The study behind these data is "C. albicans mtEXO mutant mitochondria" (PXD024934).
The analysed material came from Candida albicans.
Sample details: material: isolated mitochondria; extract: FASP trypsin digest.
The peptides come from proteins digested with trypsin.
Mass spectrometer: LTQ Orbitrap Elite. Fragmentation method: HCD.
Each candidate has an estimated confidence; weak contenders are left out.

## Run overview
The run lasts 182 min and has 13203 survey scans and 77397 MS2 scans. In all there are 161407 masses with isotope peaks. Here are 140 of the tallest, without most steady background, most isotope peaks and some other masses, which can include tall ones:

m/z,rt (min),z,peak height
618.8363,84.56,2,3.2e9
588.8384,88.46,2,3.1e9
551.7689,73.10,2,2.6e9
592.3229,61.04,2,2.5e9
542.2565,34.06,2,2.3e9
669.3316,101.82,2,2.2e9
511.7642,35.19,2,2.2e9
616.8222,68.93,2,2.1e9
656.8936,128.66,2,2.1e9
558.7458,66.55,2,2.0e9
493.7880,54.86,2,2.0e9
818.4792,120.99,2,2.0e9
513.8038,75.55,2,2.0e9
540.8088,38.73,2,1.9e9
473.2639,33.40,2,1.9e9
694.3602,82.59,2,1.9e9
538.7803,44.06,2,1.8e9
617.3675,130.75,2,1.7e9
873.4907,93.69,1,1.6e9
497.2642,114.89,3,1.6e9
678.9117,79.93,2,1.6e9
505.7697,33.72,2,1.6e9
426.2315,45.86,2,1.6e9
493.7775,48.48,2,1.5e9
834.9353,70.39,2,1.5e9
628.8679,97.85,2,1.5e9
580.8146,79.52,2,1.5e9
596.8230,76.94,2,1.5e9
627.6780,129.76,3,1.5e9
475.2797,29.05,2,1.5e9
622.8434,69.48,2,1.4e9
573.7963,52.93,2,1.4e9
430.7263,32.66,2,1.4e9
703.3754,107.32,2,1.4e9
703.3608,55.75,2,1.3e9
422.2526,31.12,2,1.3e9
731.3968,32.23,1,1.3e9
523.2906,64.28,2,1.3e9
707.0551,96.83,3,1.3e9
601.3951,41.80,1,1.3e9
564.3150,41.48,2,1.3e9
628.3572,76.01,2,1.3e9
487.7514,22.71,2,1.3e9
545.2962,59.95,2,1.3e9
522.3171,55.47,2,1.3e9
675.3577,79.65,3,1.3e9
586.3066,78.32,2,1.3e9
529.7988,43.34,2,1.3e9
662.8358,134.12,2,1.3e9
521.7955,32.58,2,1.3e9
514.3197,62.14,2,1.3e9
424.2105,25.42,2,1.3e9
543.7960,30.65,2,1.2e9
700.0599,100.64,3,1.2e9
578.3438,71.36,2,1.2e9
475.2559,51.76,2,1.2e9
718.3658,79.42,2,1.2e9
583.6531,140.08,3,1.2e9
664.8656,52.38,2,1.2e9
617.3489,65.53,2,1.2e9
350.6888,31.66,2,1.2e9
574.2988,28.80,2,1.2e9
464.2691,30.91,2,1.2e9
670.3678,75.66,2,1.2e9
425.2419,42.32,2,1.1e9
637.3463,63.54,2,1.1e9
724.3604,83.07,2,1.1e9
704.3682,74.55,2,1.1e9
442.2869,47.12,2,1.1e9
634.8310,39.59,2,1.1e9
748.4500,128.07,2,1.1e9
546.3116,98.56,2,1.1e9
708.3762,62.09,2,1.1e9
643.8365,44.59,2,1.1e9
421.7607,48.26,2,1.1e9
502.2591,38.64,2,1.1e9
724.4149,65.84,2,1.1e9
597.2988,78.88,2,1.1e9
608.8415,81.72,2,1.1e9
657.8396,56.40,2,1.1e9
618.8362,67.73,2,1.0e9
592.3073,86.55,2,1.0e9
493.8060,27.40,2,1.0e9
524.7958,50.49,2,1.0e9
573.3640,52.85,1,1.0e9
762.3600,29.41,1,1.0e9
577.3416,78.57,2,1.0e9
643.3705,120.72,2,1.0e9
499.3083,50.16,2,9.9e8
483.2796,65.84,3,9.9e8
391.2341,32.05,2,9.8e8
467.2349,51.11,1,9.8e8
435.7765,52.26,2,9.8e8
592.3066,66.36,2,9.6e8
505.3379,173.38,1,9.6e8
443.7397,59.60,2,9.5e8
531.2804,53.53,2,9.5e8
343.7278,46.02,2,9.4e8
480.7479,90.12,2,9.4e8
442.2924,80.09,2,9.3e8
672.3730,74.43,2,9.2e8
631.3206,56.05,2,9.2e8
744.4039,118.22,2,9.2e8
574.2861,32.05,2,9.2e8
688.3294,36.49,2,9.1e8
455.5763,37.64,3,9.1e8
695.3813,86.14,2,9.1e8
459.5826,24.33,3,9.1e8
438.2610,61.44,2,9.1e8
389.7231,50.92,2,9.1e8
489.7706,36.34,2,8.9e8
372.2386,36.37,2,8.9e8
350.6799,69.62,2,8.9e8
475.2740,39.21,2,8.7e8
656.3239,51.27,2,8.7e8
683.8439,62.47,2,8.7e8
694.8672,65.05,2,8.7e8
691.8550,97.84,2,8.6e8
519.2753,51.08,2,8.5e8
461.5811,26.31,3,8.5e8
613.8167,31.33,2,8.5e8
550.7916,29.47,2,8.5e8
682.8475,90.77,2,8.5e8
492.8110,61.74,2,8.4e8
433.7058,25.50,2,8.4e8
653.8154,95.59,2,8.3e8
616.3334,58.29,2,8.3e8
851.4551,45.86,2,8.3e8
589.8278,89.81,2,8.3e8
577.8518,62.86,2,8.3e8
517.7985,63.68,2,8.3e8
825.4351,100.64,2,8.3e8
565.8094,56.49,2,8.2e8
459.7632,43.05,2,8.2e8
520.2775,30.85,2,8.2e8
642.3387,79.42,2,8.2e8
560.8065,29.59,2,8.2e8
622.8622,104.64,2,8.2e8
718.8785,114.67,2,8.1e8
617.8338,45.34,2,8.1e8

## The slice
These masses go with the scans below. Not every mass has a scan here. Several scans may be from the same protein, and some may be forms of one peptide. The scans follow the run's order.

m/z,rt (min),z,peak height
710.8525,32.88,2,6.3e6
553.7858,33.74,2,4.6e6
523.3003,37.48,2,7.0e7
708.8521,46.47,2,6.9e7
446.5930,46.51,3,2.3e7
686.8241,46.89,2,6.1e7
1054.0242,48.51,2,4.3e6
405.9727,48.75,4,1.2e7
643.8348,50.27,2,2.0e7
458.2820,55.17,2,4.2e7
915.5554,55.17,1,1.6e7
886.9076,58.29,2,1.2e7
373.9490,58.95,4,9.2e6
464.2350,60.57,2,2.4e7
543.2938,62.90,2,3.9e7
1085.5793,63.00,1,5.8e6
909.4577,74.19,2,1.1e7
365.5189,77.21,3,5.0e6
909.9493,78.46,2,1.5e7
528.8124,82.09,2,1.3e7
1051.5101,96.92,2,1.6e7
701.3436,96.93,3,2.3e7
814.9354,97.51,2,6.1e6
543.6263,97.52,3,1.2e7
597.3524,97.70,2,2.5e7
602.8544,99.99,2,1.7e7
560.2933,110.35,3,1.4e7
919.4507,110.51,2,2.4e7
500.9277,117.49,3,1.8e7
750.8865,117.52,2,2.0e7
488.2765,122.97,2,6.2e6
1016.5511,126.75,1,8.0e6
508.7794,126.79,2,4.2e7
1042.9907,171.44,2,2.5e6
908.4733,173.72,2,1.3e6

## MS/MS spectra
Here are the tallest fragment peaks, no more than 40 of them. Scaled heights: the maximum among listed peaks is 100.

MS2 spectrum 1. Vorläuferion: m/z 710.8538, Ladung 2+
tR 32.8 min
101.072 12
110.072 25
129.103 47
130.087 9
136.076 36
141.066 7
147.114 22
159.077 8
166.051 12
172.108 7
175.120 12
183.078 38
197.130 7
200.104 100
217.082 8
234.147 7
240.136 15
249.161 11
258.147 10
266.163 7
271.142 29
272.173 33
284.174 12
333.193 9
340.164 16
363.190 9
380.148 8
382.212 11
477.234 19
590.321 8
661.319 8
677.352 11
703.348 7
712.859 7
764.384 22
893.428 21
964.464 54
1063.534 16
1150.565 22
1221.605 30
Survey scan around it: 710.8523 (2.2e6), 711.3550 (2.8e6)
Top candidate: AQASVAESSLNSEK
Match probability: 99%
Protein: 26S proteasome regulatory subunit RPN8 (RPN8, A0A1D8PNA8)
Fragment annotation:
imm(Q)	101.072
y1-18	129.103
y1-17	130.087
internal AS-18	141.066
y1	147.114
internal AS	159.077
a2	172.108
b2-17	183.078
b2	200.104
internal ES	217.082
y2-18	258.147
b3	271.142
b4-18	340.164
y3	363.190
y4	477.234
y5	590.321
y6	677.352
y7	764.384
y8	893.428
y9	964.464
y10	1063.534
y11	1150.565
y12	1221.605

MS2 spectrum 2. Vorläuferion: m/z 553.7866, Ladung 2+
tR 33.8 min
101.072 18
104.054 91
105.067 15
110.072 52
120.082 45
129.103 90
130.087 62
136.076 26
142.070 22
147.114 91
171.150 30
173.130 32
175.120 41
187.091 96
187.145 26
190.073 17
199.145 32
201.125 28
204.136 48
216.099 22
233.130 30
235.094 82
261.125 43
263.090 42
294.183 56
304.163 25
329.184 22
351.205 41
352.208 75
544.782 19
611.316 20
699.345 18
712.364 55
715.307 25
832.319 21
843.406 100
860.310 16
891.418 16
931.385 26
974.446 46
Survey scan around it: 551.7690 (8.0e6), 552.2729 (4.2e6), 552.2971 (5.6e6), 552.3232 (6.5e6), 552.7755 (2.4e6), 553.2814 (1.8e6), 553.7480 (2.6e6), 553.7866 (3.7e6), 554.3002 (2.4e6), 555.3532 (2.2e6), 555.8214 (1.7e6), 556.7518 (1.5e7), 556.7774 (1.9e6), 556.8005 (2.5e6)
Top candidate: QRLEFEER
Match probability: 65%
Protein: Uncharacterized protein (CAALFM_C103720CA, A0A1D8PD32), if the peptide is right
Fragment annotation:
a1	101.072
imm(F)	120.082
y1	175.120
y2	304.163
p-18^2	544.782

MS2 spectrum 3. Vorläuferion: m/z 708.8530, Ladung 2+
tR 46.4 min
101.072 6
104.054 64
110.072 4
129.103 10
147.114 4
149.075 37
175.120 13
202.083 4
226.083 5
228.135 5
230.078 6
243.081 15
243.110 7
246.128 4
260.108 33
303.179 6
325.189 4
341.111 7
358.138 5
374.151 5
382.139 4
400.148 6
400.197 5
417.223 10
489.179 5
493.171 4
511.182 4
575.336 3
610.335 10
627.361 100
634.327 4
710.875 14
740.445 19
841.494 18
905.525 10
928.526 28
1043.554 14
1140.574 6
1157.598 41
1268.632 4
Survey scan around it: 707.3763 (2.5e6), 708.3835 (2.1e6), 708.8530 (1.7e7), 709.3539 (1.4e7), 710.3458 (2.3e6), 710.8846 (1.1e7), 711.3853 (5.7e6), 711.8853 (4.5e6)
Top candidate: MQNDSTLPINQR
Match probability: 99%
Protein: Mitochondrial thiamine pyrophosphate carrier 1 (CAALFM_C603390WA, A0A1D8PQ62)
Fragment annotation:
imm(Q)	101.072
imm(M)	104.054
y1	175.120
internal ND-28	202.083
internal IN	228.135
internal ND	230.078
b2-17	243.081
internal QN	243.110
b2	260.108
y2	303.179
internal PIN	325.189
internal QND	358.138
b3	374.151
y3-17	400.197
y3	417.223
b4	489.179
y5-17	610.335
y5	627.361
y11-18^2	634.327
y6	740.445
y7	841.494
y8	928.526
y9	1043.554
y10-17	1140.574
y10	1157.598
y11-17	1268.632

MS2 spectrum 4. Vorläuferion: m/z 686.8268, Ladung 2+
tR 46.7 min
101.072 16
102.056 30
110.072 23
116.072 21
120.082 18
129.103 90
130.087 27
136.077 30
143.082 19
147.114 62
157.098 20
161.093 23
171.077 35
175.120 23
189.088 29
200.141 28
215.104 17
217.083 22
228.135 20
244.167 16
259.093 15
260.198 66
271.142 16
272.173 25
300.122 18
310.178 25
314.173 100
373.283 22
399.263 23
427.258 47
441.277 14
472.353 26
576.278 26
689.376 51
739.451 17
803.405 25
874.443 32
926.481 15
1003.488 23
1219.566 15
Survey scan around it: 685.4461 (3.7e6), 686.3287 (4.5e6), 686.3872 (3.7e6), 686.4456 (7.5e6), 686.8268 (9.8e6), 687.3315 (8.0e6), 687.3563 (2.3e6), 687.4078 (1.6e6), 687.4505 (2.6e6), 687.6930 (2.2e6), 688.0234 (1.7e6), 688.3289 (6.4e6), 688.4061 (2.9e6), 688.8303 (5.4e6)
Top candidate: STEEFNQQVYK
Match probability: 90%
Protein: Dodecenoyl-CoA isomerase (ECI1, Q5A318)
Fragment annotation:
imm(Q)	101.072
imm(E)	102.056
imm(F)	120.082
y1-18	129.103
y1-17	130.087
imm(Y)	136.077
y1	147.114
a2	161.093
b2-18	171.077
b2	189.088
b3-18	300.122
y2	310.178
y7	926.481

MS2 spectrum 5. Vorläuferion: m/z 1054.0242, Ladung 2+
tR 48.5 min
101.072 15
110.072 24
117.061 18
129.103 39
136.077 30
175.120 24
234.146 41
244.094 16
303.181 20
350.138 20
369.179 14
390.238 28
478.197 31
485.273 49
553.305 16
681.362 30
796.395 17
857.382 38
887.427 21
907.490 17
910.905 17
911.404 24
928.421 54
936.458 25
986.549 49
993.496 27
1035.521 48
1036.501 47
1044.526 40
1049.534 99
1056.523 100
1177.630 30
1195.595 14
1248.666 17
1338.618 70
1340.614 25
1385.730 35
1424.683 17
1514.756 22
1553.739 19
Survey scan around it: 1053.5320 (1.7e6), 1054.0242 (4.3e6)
Top candidate: YGEQIEHAKPGVDQYGVSK with an M+2 precursor
Match probability: 99%
Protein: Uncharacterized protein (CAALFM_C103720CA, A0A1D8PD32)
Fragment annotation:
imm(Q)	101.072
imm(H)	110.072
y1-18	129.103
imm(Y)	136.077
y2	234.146
internal DQ	244.094
b3	350.138
internal PGVD	369.179
y4	390.238
b4	478.197
y5	553.305
y6	681.362
y7	796.395
b7	857.382
b8-17	911.404
b8	928.421
b17^2	936.458
p-17^2	1044.526
y10	1049.534
b9	1056.523
y11	1177.630
y12	1248.666
y13	1385.730
b13	1424.683
y14	1514.756

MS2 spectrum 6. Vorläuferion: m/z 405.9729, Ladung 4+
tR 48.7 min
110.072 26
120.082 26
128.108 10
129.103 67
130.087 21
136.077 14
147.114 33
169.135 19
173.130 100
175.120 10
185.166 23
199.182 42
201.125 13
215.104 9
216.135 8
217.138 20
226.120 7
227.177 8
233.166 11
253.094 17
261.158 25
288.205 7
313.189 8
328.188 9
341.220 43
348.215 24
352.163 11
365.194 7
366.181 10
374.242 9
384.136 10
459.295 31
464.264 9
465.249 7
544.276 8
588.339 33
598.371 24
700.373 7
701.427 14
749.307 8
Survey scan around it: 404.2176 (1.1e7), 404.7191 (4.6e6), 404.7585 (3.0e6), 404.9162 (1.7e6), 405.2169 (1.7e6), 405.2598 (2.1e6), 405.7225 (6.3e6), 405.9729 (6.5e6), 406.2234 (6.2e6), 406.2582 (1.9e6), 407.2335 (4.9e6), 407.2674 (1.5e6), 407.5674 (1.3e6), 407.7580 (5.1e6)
Top candidate: SILVDHIHMDPSKK with an M+1 precursor
Match probability: 60%
Protein: Mitochondrial thiamine pyrophosphate carrier 1 (CAALFM_C603390WA, A0A1D8PQ62), if the peptide is right
Fragment annotation:
imm(H)	110.072
y1-18	129.103
y1-17	130.087
y1	147.114
a2	173.130
b2	201.125
internal PSK	313.189
internal LVD	328.188
internal VDH	352.163
internal HMD	384.136
y4	459.295
internal LVDH	465.249

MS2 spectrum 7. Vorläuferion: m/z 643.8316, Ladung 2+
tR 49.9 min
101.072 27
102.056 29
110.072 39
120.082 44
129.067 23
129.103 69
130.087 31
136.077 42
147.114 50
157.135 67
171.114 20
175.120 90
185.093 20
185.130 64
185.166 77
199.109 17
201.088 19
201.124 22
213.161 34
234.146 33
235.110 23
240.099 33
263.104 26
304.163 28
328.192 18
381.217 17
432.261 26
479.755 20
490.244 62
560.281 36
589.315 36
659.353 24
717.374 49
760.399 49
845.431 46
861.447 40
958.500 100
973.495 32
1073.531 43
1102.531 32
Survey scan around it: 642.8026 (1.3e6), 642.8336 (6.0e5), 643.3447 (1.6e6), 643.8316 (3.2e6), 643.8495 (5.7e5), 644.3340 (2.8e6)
Top candidate: LAEQQQVWER
Match probability: 99%
Protein: Uncharacterized protein (CAALFM_C103720CA, A0A1D8PD32)
Fragment annotation:
imm(Q)	101.072
imm(E)	102.056
a2	157.135
y1	175.120
b2	185.130
y2	304.163
y3	490.244
y4	589.315
y5	717.374
y6	845.431
y7	973.495
y8	1102.531
Looks chimeric with: VLDPTTVNAAER, 2+, precursor 643.34. Ions: b2 213.161, b3 328.192, y5 560.281, y6 659.353, y7 760.399, y8 861.447, y9 958.500, y10 1073.531

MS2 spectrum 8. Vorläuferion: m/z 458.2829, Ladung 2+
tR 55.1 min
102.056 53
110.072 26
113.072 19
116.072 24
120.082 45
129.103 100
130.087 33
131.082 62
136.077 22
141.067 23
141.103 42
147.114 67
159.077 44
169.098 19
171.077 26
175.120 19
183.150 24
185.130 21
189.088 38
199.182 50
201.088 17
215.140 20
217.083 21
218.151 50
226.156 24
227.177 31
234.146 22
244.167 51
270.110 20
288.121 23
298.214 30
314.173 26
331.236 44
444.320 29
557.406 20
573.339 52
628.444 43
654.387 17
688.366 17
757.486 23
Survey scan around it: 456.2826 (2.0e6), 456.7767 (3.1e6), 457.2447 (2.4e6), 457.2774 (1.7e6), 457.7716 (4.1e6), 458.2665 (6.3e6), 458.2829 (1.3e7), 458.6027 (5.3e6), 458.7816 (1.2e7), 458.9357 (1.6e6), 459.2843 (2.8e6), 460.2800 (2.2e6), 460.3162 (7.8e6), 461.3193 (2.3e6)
Top candidate: ASEALLLAK
Match probability: 99%
Protein: Dodecenoyl-CoA isomerase (ECI1, Q5A318)
Fragment annotation:
imm(E)	102.056
y1-18	129.103
y1-17	130.087
a2	131.082
b2-18	141.067
y1	147.114
b2	159.077
y2	218.151
b3-18	270.110
b3	288.121
internal ALL	298.214
internal EAL	314.173
y3	331.236
y4	444.320
y5	557.406
y6	628.444
y7	757.486

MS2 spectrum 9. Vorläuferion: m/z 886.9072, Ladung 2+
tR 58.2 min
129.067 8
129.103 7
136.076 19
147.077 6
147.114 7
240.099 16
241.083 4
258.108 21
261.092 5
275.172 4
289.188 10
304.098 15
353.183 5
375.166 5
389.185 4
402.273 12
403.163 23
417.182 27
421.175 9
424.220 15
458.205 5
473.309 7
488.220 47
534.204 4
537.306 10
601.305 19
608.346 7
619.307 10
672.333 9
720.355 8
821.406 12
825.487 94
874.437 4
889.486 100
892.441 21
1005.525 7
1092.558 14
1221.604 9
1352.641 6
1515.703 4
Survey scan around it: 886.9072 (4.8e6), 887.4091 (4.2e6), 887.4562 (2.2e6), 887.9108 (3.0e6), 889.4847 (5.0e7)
Top candidate: EQYMESIATTGGTEQK
Match probability: 99%
Protein: Mitochondrial thiamine pyrophosphate carrier 1 (CAALFM_C603390WA, A0A1D8PQ62)
Fragment annotation:
y1-18	129.103
imm(Y)	136.076
y1	147.114
b2-18	240.099
b2-17	241.083
b2	258.108
y2	275.172
b3-18	403.163
b3	421.175
b4-18	534.204
y6	619.307
y7	720.355
y8	821.406
y9-18	874.437
y9	892.441
y10	1005.525
y11	1092.558
y12	1221.604
y13	1352.641
y14	1515.703

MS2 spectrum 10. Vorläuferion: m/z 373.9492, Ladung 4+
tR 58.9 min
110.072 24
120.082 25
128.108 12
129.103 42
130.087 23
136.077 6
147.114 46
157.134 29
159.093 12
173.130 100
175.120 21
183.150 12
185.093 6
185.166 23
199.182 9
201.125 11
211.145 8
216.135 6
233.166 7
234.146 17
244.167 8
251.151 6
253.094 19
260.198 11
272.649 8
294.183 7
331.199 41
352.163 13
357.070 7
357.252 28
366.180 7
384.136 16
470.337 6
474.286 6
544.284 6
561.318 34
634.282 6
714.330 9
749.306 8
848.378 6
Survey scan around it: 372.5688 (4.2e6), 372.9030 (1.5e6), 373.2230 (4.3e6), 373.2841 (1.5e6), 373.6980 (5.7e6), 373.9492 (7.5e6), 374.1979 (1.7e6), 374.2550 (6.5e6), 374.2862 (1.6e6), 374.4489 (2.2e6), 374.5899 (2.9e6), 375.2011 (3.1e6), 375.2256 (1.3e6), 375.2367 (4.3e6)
Top candidate: SILVDHIHMDPSK with an M+1 precursor
Match probability: 90%
Protein: Mitochondrial thiamine pyrophosphate carrier 1 (CAALFM_C603390WA, A0A1D8PQ62)
Fragment annotation:
imm(H)	110.072
y1-18	129.103
y1-17	130.087
y1	147.114
a2	173.130
b2	201.125
y2-18	216.135
y2	234.146
y3	331.199
internal VDH	352.163
internal DHI	366.180
internal HMD	384.136
y6	714.330

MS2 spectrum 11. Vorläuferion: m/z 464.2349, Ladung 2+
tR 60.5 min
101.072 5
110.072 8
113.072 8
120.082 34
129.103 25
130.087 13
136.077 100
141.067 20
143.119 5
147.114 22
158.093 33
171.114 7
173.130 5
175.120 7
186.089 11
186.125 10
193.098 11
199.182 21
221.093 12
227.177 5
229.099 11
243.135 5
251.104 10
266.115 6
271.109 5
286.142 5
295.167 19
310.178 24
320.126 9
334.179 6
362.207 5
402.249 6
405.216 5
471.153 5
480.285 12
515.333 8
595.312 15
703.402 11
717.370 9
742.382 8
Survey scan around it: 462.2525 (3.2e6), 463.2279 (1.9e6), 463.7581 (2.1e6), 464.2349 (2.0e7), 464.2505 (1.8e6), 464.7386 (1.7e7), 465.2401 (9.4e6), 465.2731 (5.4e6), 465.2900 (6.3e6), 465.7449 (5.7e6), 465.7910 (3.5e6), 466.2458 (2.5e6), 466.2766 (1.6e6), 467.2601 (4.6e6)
Top candidate: NAFDGIYK
Match probability: 99%
Protein: Mitochondrial thiamine pyrophosphate carrier 1 (CAALFM_C603390WA, A0A1D8PQ62)
Fragment annotation:
imm(F)	120.082
y1-18	129.103
y1-17	130.087
imm(Y)	136.077
internal GI-28	143.119
y1	147.114
a2	158.093
internal GI	171.114
b2	186.089
internal DGI	286.142
y2	310.178
internal FDG	320.126
internal GIY	334.179
y4	480.285
y5	595.312
y6	742.382

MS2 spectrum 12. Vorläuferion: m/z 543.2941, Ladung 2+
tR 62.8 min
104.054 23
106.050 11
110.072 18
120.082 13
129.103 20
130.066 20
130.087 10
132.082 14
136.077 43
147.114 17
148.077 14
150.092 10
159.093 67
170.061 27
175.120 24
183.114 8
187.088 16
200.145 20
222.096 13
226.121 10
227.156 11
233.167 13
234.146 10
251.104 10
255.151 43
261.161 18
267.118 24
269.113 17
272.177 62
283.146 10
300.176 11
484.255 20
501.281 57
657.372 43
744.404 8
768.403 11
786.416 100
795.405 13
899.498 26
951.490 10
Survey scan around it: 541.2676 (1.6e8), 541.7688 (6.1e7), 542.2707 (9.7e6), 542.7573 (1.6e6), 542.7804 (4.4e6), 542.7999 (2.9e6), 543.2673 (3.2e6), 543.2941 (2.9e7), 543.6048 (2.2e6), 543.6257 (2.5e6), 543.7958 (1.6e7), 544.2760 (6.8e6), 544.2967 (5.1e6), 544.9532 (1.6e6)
Top candidate: WLEGVPQTR
Match probability: 99%
Protein: Dodecenoyl-CoA isomerase (ECI1, Q5A318)
Fragment annotation:
imm(W)	159.093
y1	175.120
internal PQ	226.121
a2	272.177
b2	300.176
y4-17	484.255
y4	501.281
y6	657.372
y7-18	768.403
y7	786.416
y8	899.498

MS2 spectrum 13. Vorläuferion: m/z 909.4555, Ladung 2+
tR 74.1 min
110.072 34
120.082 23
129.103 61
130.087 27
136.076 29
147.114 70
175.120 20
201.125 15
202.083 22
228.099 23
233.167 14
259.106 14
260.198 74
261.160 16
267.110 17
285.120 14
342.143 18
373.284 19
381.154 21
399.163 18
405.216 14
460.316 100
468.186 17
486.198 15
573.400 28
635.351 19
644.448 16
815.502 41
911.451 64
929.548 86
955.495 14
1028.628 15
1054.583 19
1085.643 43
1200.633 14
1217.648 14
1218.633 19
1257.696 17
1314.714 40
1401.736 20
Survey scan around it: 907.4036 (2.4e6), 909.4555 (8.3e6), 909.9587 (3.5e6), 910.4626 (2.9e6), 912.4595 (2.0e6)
Top candidate: GSTGGGSGGDGVNGNAISILK
Match probability: 99%
Protein: Mitochondrial thiamine pyrophosphate carrier 1 (CAALFM_C603390WA, A0A1D8PQ62)
Fragment annotation:
y1-18	129.103
y1-17	130.087
y1	147.114
internal IS	201.125
internal GGS	202.083
b3-18	228.099
internal GGGS	259.106
y2	260.198
b4-18	285.120
b5-18	342.143
y3	373.284
b6-18	399.163
y4	460.316
b7-18	486.198
y5	573.400
y8	815.502
y9	929.548
y10	1028.628
y11	1085.643
y13	1257.696
y14	1314.714
y15	1401.736

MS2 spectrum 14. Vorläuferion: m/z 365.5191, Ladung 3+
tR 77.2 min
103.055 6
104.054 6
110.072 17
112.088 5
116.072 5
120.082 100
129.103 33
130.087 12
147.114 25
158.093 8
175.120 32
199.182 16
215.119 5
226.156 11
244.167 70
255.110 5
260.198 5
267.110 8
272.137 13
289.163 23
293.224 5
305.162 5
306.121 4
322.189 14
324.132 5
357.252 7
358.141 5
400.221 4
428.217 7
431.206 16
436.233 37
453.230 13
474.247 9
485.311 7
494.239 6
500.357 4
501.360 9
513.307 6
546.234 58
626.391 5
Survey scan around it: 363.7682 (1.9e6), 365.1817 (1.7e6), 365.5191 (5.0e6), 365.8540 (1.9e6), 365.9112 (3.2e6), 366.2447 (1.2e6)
Top candidate: HEGIGFMFR with an M+1 precursor
Match probability: 90%
Protein: Mitochondrial thiamine pyrophosphate carrier 1 (CAALFM_C603390WA, A0A1D8PQ62)
Fragment annotation:
imm(M)	104.054
imm(H)	110.072
imm(R-17)	112.088
imm(F)	120.082
y1-17	158.093
y1	175.120
b2	267.110
y2-17	305.162
b3-18	306.121
y2	322.189
b3	324.132
y3	453.230
b5	494.239

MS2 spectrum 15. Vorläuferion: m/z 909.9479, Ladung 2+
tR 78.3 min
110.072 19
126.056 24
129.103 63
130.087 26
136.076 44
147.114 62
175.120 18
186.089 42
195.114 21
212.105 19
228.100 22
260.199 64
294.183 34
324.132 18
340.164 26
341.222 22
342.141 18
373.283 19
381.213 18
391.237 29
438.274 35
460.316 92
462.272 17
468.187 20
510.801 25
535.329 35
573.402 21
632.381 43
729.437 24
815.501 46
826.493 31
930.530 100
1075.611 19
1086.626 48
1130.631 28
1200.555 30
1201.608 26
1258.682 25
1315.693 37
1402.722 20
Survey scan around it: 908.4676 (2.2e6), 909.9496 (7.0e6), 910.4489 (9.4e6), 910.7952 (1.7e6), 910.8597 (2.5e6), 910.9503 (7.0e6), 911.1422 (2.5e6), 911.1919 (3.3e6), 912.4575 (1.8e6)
Compared with scan 13, the neutral mass is about 0.98 Da heavier. Shared peaks include that scan's y1, y2, y3, y4, y5 and y8. Shifted by that mass: scan 13's y9 to 930.530, y11 to 1086.626, y13 to 1258.682, y14 to 1315.693, y15 to 1402.722.
Top candidate: GSTGGGSGGDGVN(+0.98)GNAISILK
Match probability: 99%
Protein: Mitochondrial thiamine pyrophosphate carrier 1 (CAALFM_C603390WA, A0A1D8PQ62)
Fragment annotation:
y1-18	129.103
y1-17	130.087
y1	147.114
internal NA	186.089
b3-18	228.100
y2	260.199
b5-18	342.141
y3	373.283
y4	460.316
y5	573.402
y8	815.501
y9	930.530
y11	1086.626
y13	1258.682
y14	1315.693
y15	1402.722

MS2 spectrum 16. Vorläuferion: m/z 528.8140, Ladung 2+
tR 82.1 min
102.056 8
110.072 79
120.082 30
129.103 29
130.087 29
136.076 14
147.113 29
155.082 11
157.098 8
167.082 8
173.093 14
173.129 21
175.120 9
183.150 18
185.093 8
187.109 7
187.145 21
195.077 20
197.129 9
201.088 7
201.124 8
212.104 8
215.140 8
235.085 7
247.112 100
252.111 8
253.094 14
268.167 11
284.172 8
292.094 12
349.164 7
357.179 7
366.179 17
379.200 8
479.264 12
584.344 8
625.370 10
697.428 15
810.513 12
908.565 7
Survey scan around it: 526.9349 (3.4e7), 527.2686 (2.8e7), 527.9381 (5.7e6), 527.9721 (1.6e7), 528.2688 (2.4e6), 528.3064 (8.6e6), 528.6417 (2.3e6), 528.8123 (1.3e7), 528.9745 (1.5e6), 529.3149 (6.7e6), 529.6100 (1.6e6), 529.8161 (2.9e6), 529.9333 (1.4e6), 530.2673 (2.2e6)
Top candidate: KPSTAVLLPM
Match probability: 65%
Protein: Mitochondrial thiamine pyrophosphate carrier 1 (CAALFM_C603390WA, A0A1D8PQ62), if the peptide is right
Fragment annotation:
y2	247.112
internal PSTA	357.179
b6	584.344
b7	697.428
b8	810.513

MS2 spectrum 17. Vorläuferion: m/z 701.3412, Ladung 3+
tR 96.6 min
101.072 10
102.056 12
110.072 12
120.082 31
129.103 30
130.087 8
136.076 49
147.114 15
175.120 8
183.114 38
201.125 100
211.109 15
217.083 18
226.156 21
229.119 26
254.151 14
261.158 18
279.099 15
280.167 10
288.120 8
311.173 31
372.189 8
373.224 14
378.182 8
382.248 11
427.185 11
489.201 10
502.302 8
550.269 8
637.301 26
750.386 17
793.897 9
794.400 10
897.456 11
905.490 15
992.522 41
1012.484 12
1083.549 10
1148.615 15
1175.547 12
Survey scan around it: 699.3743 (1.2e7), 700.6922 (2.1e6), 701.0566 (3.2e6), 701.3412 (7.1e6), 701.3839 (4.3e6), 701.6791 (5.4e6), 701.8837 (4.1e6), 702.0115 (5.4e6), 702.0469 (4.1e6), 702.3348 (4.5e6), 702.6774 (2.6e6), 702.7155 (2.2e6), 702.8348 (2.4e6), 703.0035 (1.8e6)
Top candidate: EVTDAFENLHEDSILQNK
Match probability: 90%
Protein: Dodecenoyl-CoA isomerase (ECI1, Q5A318)
Fragment annotation:
imm(Q)	101.072
a1	102.056
imm(H)	110.072
imm(F)	120.082
y1-18	129.103
y1-17	130.087
y1	147.114
a2	201.125
b2-18	211.109
b2	229.119
y2	261.158
internal TDA	288.120
y3-17	372.189
b4-18	427.185
y4	502.302
y13^2	793.897
y13^2 13C	794.400
y9	1083.549

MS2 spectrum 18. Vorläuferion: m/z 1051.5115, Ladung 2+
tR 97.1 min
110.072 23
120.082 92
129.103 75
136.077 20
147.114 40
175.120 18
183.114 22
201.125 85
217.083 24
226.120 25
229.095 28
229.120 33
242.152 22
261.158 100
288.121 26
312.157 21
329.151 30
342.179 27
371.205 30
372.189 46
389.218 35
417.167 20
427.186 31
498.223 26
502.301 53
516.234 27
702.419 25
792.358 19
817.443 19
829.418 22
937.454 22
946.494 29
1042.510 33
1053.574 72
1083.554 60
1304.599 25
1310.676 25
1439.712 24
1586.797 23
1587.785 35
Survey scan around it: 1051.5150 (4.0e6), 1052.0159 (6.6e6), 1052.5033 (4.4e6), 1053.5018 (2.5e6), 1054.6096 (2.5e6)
The same neutral mass as scan 17, in a different charge state and at about the same time. Recurring here: that scan's b2, y1, y2, y4 and y9.
Top candidate: EVTDAFENLHEDSILQNK
Match probability: 99%
Protein: Dodecenoyl-CoA isomerase (ECI1, Q5A318)
Fragment annotation:
imm(H)	110.072
imm(F)	120.082
y1-18	129.103
y1	147.114
a2	201.125
internal TD	217.083
b2	229.120
internal LQ	242.152
y2	261.158
internal TDA	288.121
b3-18	312.157
y3-18	371.205
y3-17	372.189
y3	389.218
b4-18	427.186
b5-18	498.223
y4	502.301
b5	516.234
y6	702.419
b14-17^2	792.358
y7	817.443
y14^2	829.418
y16^2	937.454
y8	946.494
p-18^2	1042.510
y9	1083.554
y11	1310.676
y12	1439.712
y13	1586.797

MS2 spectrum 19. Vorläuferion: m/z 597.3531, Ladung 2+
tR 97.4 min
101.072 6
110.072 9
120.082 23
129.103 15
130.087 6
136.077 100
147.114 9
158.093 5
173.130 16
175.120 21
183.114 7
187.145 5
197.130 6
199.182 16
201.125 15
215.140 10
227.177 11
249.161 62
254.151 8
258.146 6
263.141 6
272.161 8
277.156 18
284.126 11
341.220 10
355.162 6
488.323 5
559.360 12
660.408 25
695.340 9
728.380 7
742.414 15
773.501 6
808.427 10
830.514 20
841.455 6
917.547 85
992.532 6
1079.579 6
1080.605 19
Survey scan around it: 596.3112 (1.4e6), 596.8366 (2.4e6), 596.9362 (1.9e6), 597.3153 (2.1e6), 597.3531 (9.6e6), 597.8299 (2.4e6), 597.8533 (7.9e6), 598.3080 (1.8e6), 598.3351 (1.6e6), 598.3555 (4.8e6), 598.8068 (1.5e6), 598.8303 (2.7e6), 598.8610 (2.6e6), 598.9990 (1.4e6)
Top candidate: IYSGLTASLLR
Match probability: 99%
Protein: Mitochondrial thiamine pyrophosphate carrier 1 (CAALFM_C603390WA, A0A1D8PQ62)
Fragment annotation:
imm(Y)	136.077
y1-17	158.093
internal SL-28	173.130
y1	175.120
internal SL-18	183.114
internal LT-28	187.145
internal LT-18	197.130
internal LL-28	199.182
internal SL	201.125
internal LT	215.140
internal LL	227.177
a2	249.161
internal GLT-18	254.151
internal SGL	258.146
internal GLT	272.161
b2	277.156
y4	488.323
y5	559.360
y6	660.408
y7	773.501
y8	830.514
y9	917.547
y10	1080.605

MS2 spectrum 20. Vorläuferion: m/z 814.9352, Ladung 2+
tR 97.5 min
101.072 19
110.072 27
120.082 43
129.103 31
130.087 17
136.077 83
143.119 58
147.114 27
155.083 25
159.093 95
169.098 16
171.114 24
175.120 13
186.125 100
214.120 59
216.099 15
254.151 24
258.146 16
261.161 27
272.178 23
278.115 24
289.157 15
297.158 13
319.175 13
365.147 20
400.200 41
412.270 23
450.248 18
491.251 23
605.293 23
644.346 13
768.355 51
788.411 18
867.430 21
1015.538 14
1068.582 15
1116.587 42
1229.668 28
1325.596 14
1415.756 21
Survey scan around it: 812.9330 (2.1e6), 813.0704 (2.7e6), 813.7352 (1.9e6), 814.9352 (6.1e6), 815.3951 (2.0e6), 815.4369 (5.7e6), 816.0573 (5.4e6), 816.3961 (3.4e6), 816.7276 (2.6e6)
Top candidate: NVWLTNLFNDHKK
Match probability: 99%
Protein: Dodecenoyl-CoA isomerase (ECI1, Q5A318)
Fragment annotation:
imm(H)	110.072
imm(F)	120.082
y1-18	129.103
y1-17	130.087
y1	147.114
imm(W)	159.093
a2	186.125
b2	214.120
internal TN	216.099
internal LF	261.161
b3	400.200
y3	412.270
y6	788.411
y8	1015.538
y9	1116.587
y10	1229.668
y11	1415.756

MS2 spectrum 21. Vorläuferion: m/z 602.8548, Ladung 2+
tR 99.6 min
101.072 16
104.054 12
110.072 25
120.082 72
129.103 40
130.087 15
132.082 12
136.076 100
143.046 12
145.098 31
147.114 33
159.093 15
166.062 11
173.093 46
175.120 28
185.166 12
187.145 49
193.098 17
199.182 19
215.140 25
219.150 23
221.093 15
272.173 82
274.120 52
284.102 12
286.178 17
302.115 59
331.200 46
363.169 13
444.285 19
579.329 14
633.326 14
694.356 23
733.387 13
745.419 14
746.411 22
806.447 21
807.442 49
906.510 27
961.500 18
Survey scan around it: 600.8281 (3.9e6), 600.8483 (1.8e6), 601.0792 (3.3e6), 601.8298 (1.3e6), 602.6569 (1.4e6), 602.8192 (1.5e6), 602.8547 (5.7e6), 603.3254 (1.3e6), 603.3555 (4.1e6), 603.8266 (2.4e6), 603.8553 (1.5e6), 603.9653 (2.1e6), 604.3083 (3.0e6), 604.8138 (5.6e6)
Top candidate: TAIITFNIPSK
Match probability: 99%
Protein: Dodecenoyl-CoA isomerase (ECI1, Q5A318)
Fragment annotation:
imm(F)	120.082
y1-18	129.103
y1-17	130.087
a2	145.098
y1	147.114
b2	173.093
b3	286.178
y3	331.200
internal TFN	363.169
y4	444.285
y7	806.447

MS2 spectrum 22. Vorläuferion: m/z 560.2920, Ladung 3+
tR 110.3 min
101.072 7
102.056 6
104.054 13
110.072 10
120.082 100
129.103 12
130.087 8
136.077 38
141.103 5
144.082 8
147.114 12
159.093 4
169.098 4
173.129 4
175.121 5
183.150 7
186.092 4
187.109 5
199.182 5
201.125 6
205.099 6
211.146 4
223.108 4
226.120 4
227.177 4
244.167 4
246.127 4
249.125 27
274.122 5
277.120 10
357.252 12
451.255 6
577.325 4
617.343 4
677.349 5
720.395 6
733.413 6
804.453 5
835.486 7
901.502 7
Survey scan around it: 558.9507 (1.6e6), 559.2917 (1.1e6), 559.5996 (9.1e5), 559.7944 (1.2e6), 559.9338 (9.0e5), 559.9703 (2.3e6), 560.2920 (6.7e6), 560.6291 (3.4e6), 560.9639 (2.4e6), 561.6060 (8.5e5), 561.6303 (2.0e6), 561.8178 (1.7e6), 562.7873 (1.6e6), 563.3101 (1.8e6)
Top candidate: FEFGSYINNLHPIK
Match probability: 90%
Protein: Uncharacterized protein (CAALFM_C103720CA, A0A1D8PD32)
Fragment annotation:
imm(E)	102.056
imm(H)	110.072
imm(F)	120.082
y1-18	129.103
y1-17	130.087
imm(Y)	136.077
y1	147.114
internal PI-28	183.150
internal FG	205.099
internal PI	211.146
a2	249.125
b2	277.120
y3	357.252
y7	835.486

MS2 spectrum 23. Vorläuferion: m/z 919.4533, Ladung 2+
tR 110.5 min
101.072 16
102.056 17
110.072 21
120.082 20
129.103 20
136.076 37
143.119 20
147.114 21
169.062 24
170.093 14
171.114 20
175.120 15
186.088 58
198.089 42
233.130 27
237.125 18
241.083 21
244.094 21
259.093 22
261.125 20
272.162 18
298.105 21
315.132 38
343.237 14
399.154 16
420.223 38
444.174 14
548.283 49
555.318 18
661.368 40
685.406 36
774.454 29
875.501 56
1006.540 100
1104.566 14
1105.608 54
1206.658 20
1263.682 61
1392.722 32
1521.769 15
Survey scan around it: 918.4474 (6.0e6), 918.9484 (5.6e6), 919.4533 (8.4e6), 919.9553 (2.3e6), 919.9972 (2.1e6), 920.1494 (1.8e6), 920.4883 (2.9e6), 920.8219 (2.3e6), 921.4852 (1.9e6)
Top candidate: ANEEEGTVMTLIQSTGR with an M+2 precursor
Match probability: 99%
Protein: Dodecenoyl-CoA isomerase (ECI1, Q5A318)
Fragment annotation:
imm(Q)	101.072
imm(E)	102.056
b2-17	169.062
y1	175.120
b2	186.088
internal EE-18	241.083
internal NE	244.094
internal EE	259.093
b3-17	298.105
b3	315.132
y4	420.223
b4	444.174
y5	548.283
y6	661.368
y7	774.454
y8	875.501
y9	1006.540
y10	1105.608
y11	1206.658
y12	1263.682
y13	1392.722
y14	1521.769

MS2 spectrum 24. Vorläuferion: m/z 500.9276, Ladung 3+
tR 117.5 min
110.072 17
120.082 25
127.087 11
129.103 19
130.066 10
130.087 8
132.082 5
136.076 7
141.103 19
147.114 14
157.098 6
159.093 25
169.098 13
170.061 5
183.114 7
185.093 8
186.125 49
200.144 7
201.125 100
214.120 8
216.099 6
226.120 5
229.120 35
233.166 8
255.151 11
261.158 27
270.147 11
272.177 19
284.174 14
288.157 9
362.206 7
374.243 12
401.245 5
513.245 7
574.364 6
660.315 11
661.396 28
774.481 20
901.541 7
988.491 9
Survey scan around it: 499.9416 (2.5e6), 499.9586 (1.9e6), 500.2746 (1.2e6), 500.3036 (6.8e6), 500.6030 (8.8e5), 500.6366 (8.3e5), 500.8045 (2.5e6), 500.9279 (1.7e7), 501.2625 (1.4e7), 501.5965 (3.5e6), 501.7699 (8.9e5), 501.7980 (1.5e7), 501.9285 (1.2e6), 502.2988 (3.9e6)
Relative to scan 20, this peptide measures about 128.09 Da lighter. Recurring here: scan 20's b2 and y1. Moved by the same mass: that scan's y3 to 284.174 (y2 here), y6 to 660.315 (y5 here), y9 to 988.491 (y8 here).
Top candidate: NVWLTNLFNDHK
Match probability: 99%
Protein: Dodecenoyl-CoA isomerase (ECI1, Q5A318)
Fragment annotation:
imm(H)	110.072
imm(F)	120.082
y1-18	129.103
y1-17	130.087
y1	147.114
imm(W)	159.093
a2	186.125
b2	214.120
y2	284.174
y4	513.245
y5	660.315
y8	988.491
Looks chimeric with: DLLSSIINK, 2+, precursor 501.80. Ions: b2 229.120, y2 261.158, y3 374.243, y5 574.364, y6 661.396, y7 774.481

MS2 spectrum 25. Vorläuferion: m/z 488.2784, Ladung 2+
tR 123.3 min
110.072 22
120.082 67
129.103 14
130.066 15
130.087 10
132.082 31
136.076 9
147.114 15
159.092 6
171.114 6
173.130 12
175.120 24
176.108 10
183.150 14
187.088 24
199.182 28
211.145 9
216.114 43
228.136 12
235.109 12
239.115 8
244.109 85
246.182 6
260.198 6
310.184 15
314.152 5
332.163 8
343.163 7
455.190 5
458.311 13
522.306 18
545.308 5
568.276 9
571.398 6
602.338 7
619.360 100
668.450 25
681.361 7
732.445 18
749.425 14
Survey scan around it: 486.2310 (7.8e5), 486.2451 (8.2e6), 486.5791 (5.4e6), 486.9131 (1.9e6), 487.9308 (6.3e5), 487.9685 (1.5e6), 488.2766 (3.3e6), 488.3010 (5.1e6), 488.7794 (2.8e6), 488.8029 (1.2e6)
Top candidate: GWLPSFIR
Match probability: 98%
Protein: Mitochondrial thiamine pyrophosphate carrier 1 (CAALFM_C603390WA, A0A1D8PQ62)
Fragment annotation:
imm(F)	120.082
imm(W)	159.092
y1	175.120
internal LP-28	183.150
internal LP	211.145
a2	216.114
internal SF	235.109
b2	244.109
y5^2	310.184
internal PSF-18	314.152
internal PSF	332.163
y4	522.306
y5-17	602.338
y5	619.360
y6	732.445

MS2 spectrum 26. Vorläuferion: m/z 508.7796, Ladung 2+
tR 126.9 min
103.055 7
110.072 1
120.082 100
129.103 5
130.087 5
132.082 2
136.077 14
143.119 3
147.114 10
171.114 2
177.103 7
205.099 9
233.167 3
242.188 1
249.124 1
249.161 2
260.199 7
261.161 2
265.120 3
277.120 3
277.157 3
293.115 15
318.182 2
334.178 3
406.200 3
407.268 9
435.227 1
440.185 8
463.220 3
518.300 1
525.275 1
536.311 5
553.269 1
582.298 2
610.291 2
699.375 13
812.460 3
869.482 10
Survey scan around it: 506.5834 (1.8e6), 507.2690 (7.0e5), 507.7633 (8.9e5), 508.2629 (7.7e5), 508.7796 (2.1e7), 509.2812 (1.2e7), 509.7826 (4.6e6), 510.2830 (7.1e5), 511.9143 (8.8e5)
Top candidate: FGIYEFLK
Match probability: 99%
Protein: Mitochondrial thiamine pyrophosphate carrier 1 (CAALFM_C603390WA, A0A1D8PQ62)
Fragment annotation:
imm(F)	120.082
y1-18	129.103
y1-17	130.087
imm(Y)	136.077
internal GI-28	143.119
y1	147.114
internal GI	171.114
a2	177.103
b2	205.099
internal FL-28	233.167
y2-18	242.188
internal EF-28	249.124
internal IY-28	249.161
y2	260.199
internal FL	261.161
internal YE-28	265.120
internal EF	277.120
internal IY	277.157
internal YE	293.115
b3	318.182
internal GIY	334.178
internal IYE	406.200
y3	407.268
internal YEF	440.185
internal GIYE	463.220
y4-18	518.300
y4	536.311
internal IYEF	553.269
a5	582.298
b5	610.291
y5	699.375
y6	812.460
y7	869.482

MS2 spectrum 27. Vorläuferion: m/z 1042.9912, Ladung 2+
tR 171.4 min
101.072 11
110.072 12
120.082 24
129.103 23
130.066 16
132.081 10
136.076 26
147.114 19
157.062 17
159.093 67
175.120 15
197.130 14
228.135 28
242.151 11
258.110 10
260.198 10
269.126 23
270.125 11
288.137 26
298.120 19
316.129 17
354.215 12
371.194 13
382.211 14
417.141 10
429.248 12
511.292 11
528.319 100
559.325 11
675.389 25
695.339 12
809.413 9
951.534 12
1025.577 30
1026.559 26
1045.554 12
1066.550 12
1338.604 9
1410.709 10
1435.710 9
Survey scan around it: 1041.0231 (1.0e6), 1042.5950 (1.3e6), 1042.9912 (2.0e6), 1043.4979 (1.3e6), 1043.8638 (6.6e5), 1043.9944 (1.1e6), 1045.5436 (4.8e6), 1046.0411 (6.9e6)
Top candidate: EWWDDSSLDYLFPGNLK
Match probability: 90%
Protein: Uncharacterized protein (CAALFM_C103720CA, A0A1D8PD32)
Fragment annotation:
imm(F)	120.082
y1-18	129.103
imm(Y)	136.076
y1	147.114
imm(W)	159.093
internal NL	228.135
y2	260.198
internal PGN	269.126
a2	288.137
b2-18	298.120
b2	316.129
internal PGNL	382.211
internal WDD	417.141
y5-17	511.292
y5	528.319
y6	675.389
y8	951.534
y9	1066.550

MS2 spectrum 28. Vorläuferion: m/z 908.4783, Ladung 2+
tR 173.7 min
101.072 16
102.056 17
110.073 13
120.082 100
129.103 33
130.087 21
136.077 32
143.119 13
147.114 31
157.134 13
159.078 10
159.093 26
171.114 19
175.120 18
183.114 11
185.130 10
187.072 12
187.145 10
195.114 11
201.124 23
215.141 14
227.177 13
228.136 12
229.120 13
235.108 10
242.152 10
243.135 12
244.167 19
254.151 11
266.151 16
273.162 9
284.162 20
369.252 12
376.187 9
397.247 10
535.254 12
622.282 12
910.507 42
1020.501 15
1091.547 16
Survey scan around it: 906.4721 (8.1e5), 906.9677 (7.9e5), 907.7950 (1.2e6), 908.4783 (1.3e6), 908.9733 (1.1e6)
Top candidate: no reliable match

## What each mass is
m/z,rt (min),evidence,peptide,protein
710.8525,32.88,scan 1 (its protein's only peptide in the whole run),AQASVAESSLNSEK,RPN8 (rests on one peptide)
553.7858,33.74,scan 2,QRLEFEER (uncertain),"Uncharacterized protein (A0A1D8PD32), if the peptide is right"
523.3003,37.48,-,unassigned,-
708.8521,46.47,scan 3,MQNDSTLPINQR,Mitochondrial thiamine pyrophosphate carrier 1 (A0A1D8PQ62)
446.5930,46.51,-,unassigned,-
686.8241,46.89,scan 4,STEEFNQQVYK,ECI1
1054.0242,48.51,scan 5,YGEQIEHAKPGVDQYGVSK with an M+2 precursor,Uncharacterized protein (A0A1D8PD32)
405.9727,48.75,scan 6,SILVDHIHMDPSKK with an M+1 precursor (uncertain),"Mitochondrial thiamine pyrophosphate carrier 1 (A0A1D8PQ62), if the peptide is right"
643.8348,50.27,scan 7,LAEQQQVWER,Uncharacterized protein (A0A1D8PD32)
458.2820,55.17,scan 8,ASEALLLAK,ECI1
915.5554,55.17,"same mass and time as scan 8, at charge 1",ASEALLLAK,ECI1
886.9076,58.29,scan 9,EQYMESIATTGGTEQK,Mitochondrial thiamine pyrophosphate carrier 1 (A0A1D8PQ62)
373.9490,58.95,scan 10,SILVDHIHMDPSK with an M+1 precursor,Mitochondrial thiamine pyrophosphate carrier 1 (A0A1D8PQ62)
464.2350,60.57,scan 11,NAFDGIYK,Mitochondrial thiamine pyrophosphate carrier 1 (A0A1D8PQ62)
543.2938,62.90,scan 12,WLEGVPQTR,ECI1
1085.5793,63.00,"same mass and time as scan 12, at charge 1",WLEGVPQTR,ECI1
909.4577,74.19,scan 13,GSTGGGSGGDGVNGNAISILK,Mitochondrial thiamine pyrophosphate carrier 1 (A0A1D8PQ62)
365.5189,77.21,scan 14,HEGIGFMFR with an M+1 precursor,Mitochondrial thiamine pyrophosphate carrier 1 (A0A1D8PQ62)
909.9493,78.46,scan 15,GSTGGGSGGDGVN(+0.98)GNAISILK,Mitochondrial thiamine pyrophosphate carrier 1 (A0A1D8PQ62)
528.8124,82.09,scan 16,KPSTAVLLPM (uncertain),"Mitochondrial thiamine pyrophosphate carrier 1 (A0A1D8PQ62), if the peptide is right"
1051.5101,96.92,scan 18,EVTDAFENLHEDSILQNK,ECI1
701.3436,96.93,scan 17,EVTDAFENLHEDSILQNK,ECI1
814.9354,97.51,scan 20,NVWLTNLFNDHKK,ECI1
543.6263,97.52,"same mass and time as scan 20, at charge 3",NVWLTNLFNDHKK,ECI1
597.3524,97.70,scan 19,IYSGLTASLLR,Mitochondrial thiamine pyrophosphate carrier 1 (A0A1D8PQ62)
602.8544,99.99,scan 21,TAIITFNIPSK,ECI1
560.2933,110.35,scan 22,FEFGSYINNLHPIK,Uncharacterized protein (A0A1D8PD32)
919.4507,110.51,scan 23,ANEEEGTVMTLIQSTGR with an M+2 precursor,ECI1
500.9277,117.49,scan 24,NVWLTNLFNDHK,ECI1
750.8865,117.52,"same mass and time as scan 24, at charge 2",NVWLTNLFNDHK,ECI1
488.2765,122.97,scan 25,GWLPSFIR,Mitochondrial thiamine pyrophosphate carrier 1 (A0A1D8PQ62)
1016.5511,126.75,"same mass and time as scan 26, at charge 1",FGIYEFLK,Mitochondrial thiamine pyrophosphate carrier 1 (A0A1D8PQ62)
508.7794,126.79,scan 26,FGIYEFLK,Mitochondrial thiamine pyrophosphate carrier 1 (A0A1D8PQ62)
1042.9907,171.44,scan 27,EWWDDSSLDYLFPGNLK,Uncharacterized protein (A0A1D8PD32)
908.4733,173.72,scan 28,unassigned,-

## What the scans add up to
- Scans 3, 9, 10, 11, 13, 14, 15, 19, 25 and 26: 9 peptides of Mitochondrial thiamine pyrophosphate carrier 1 (CAALFM_C603390WA, A0A1D8PQ62). These scans cover residues 62-72, 81-104, 136-147, 152-159, 196-208, 242-262 and 267-283 of its 309 residues. Scans 6 and 16 may belong here too.
- Scans 4, 8, 12, 17, 18, 20, 21, 23 and 24: 8 peptides of Dodecenoyl-CoA isomerase (ECI1, Q5A318). These scans cover residues 45-55, 74-90, 125-137, 199-207, 230-258 and 284-292 of its 305 residues.
- Scans 5, 7, 22 and 27: 4 peptides of Uncharacterized protein (CAALFM_C103720CA, A0A1D8PD32). These scans cover residues 20-29, 215-233, 250-263 and 521-537 of its 590 residues. Scan 2 may belong here too.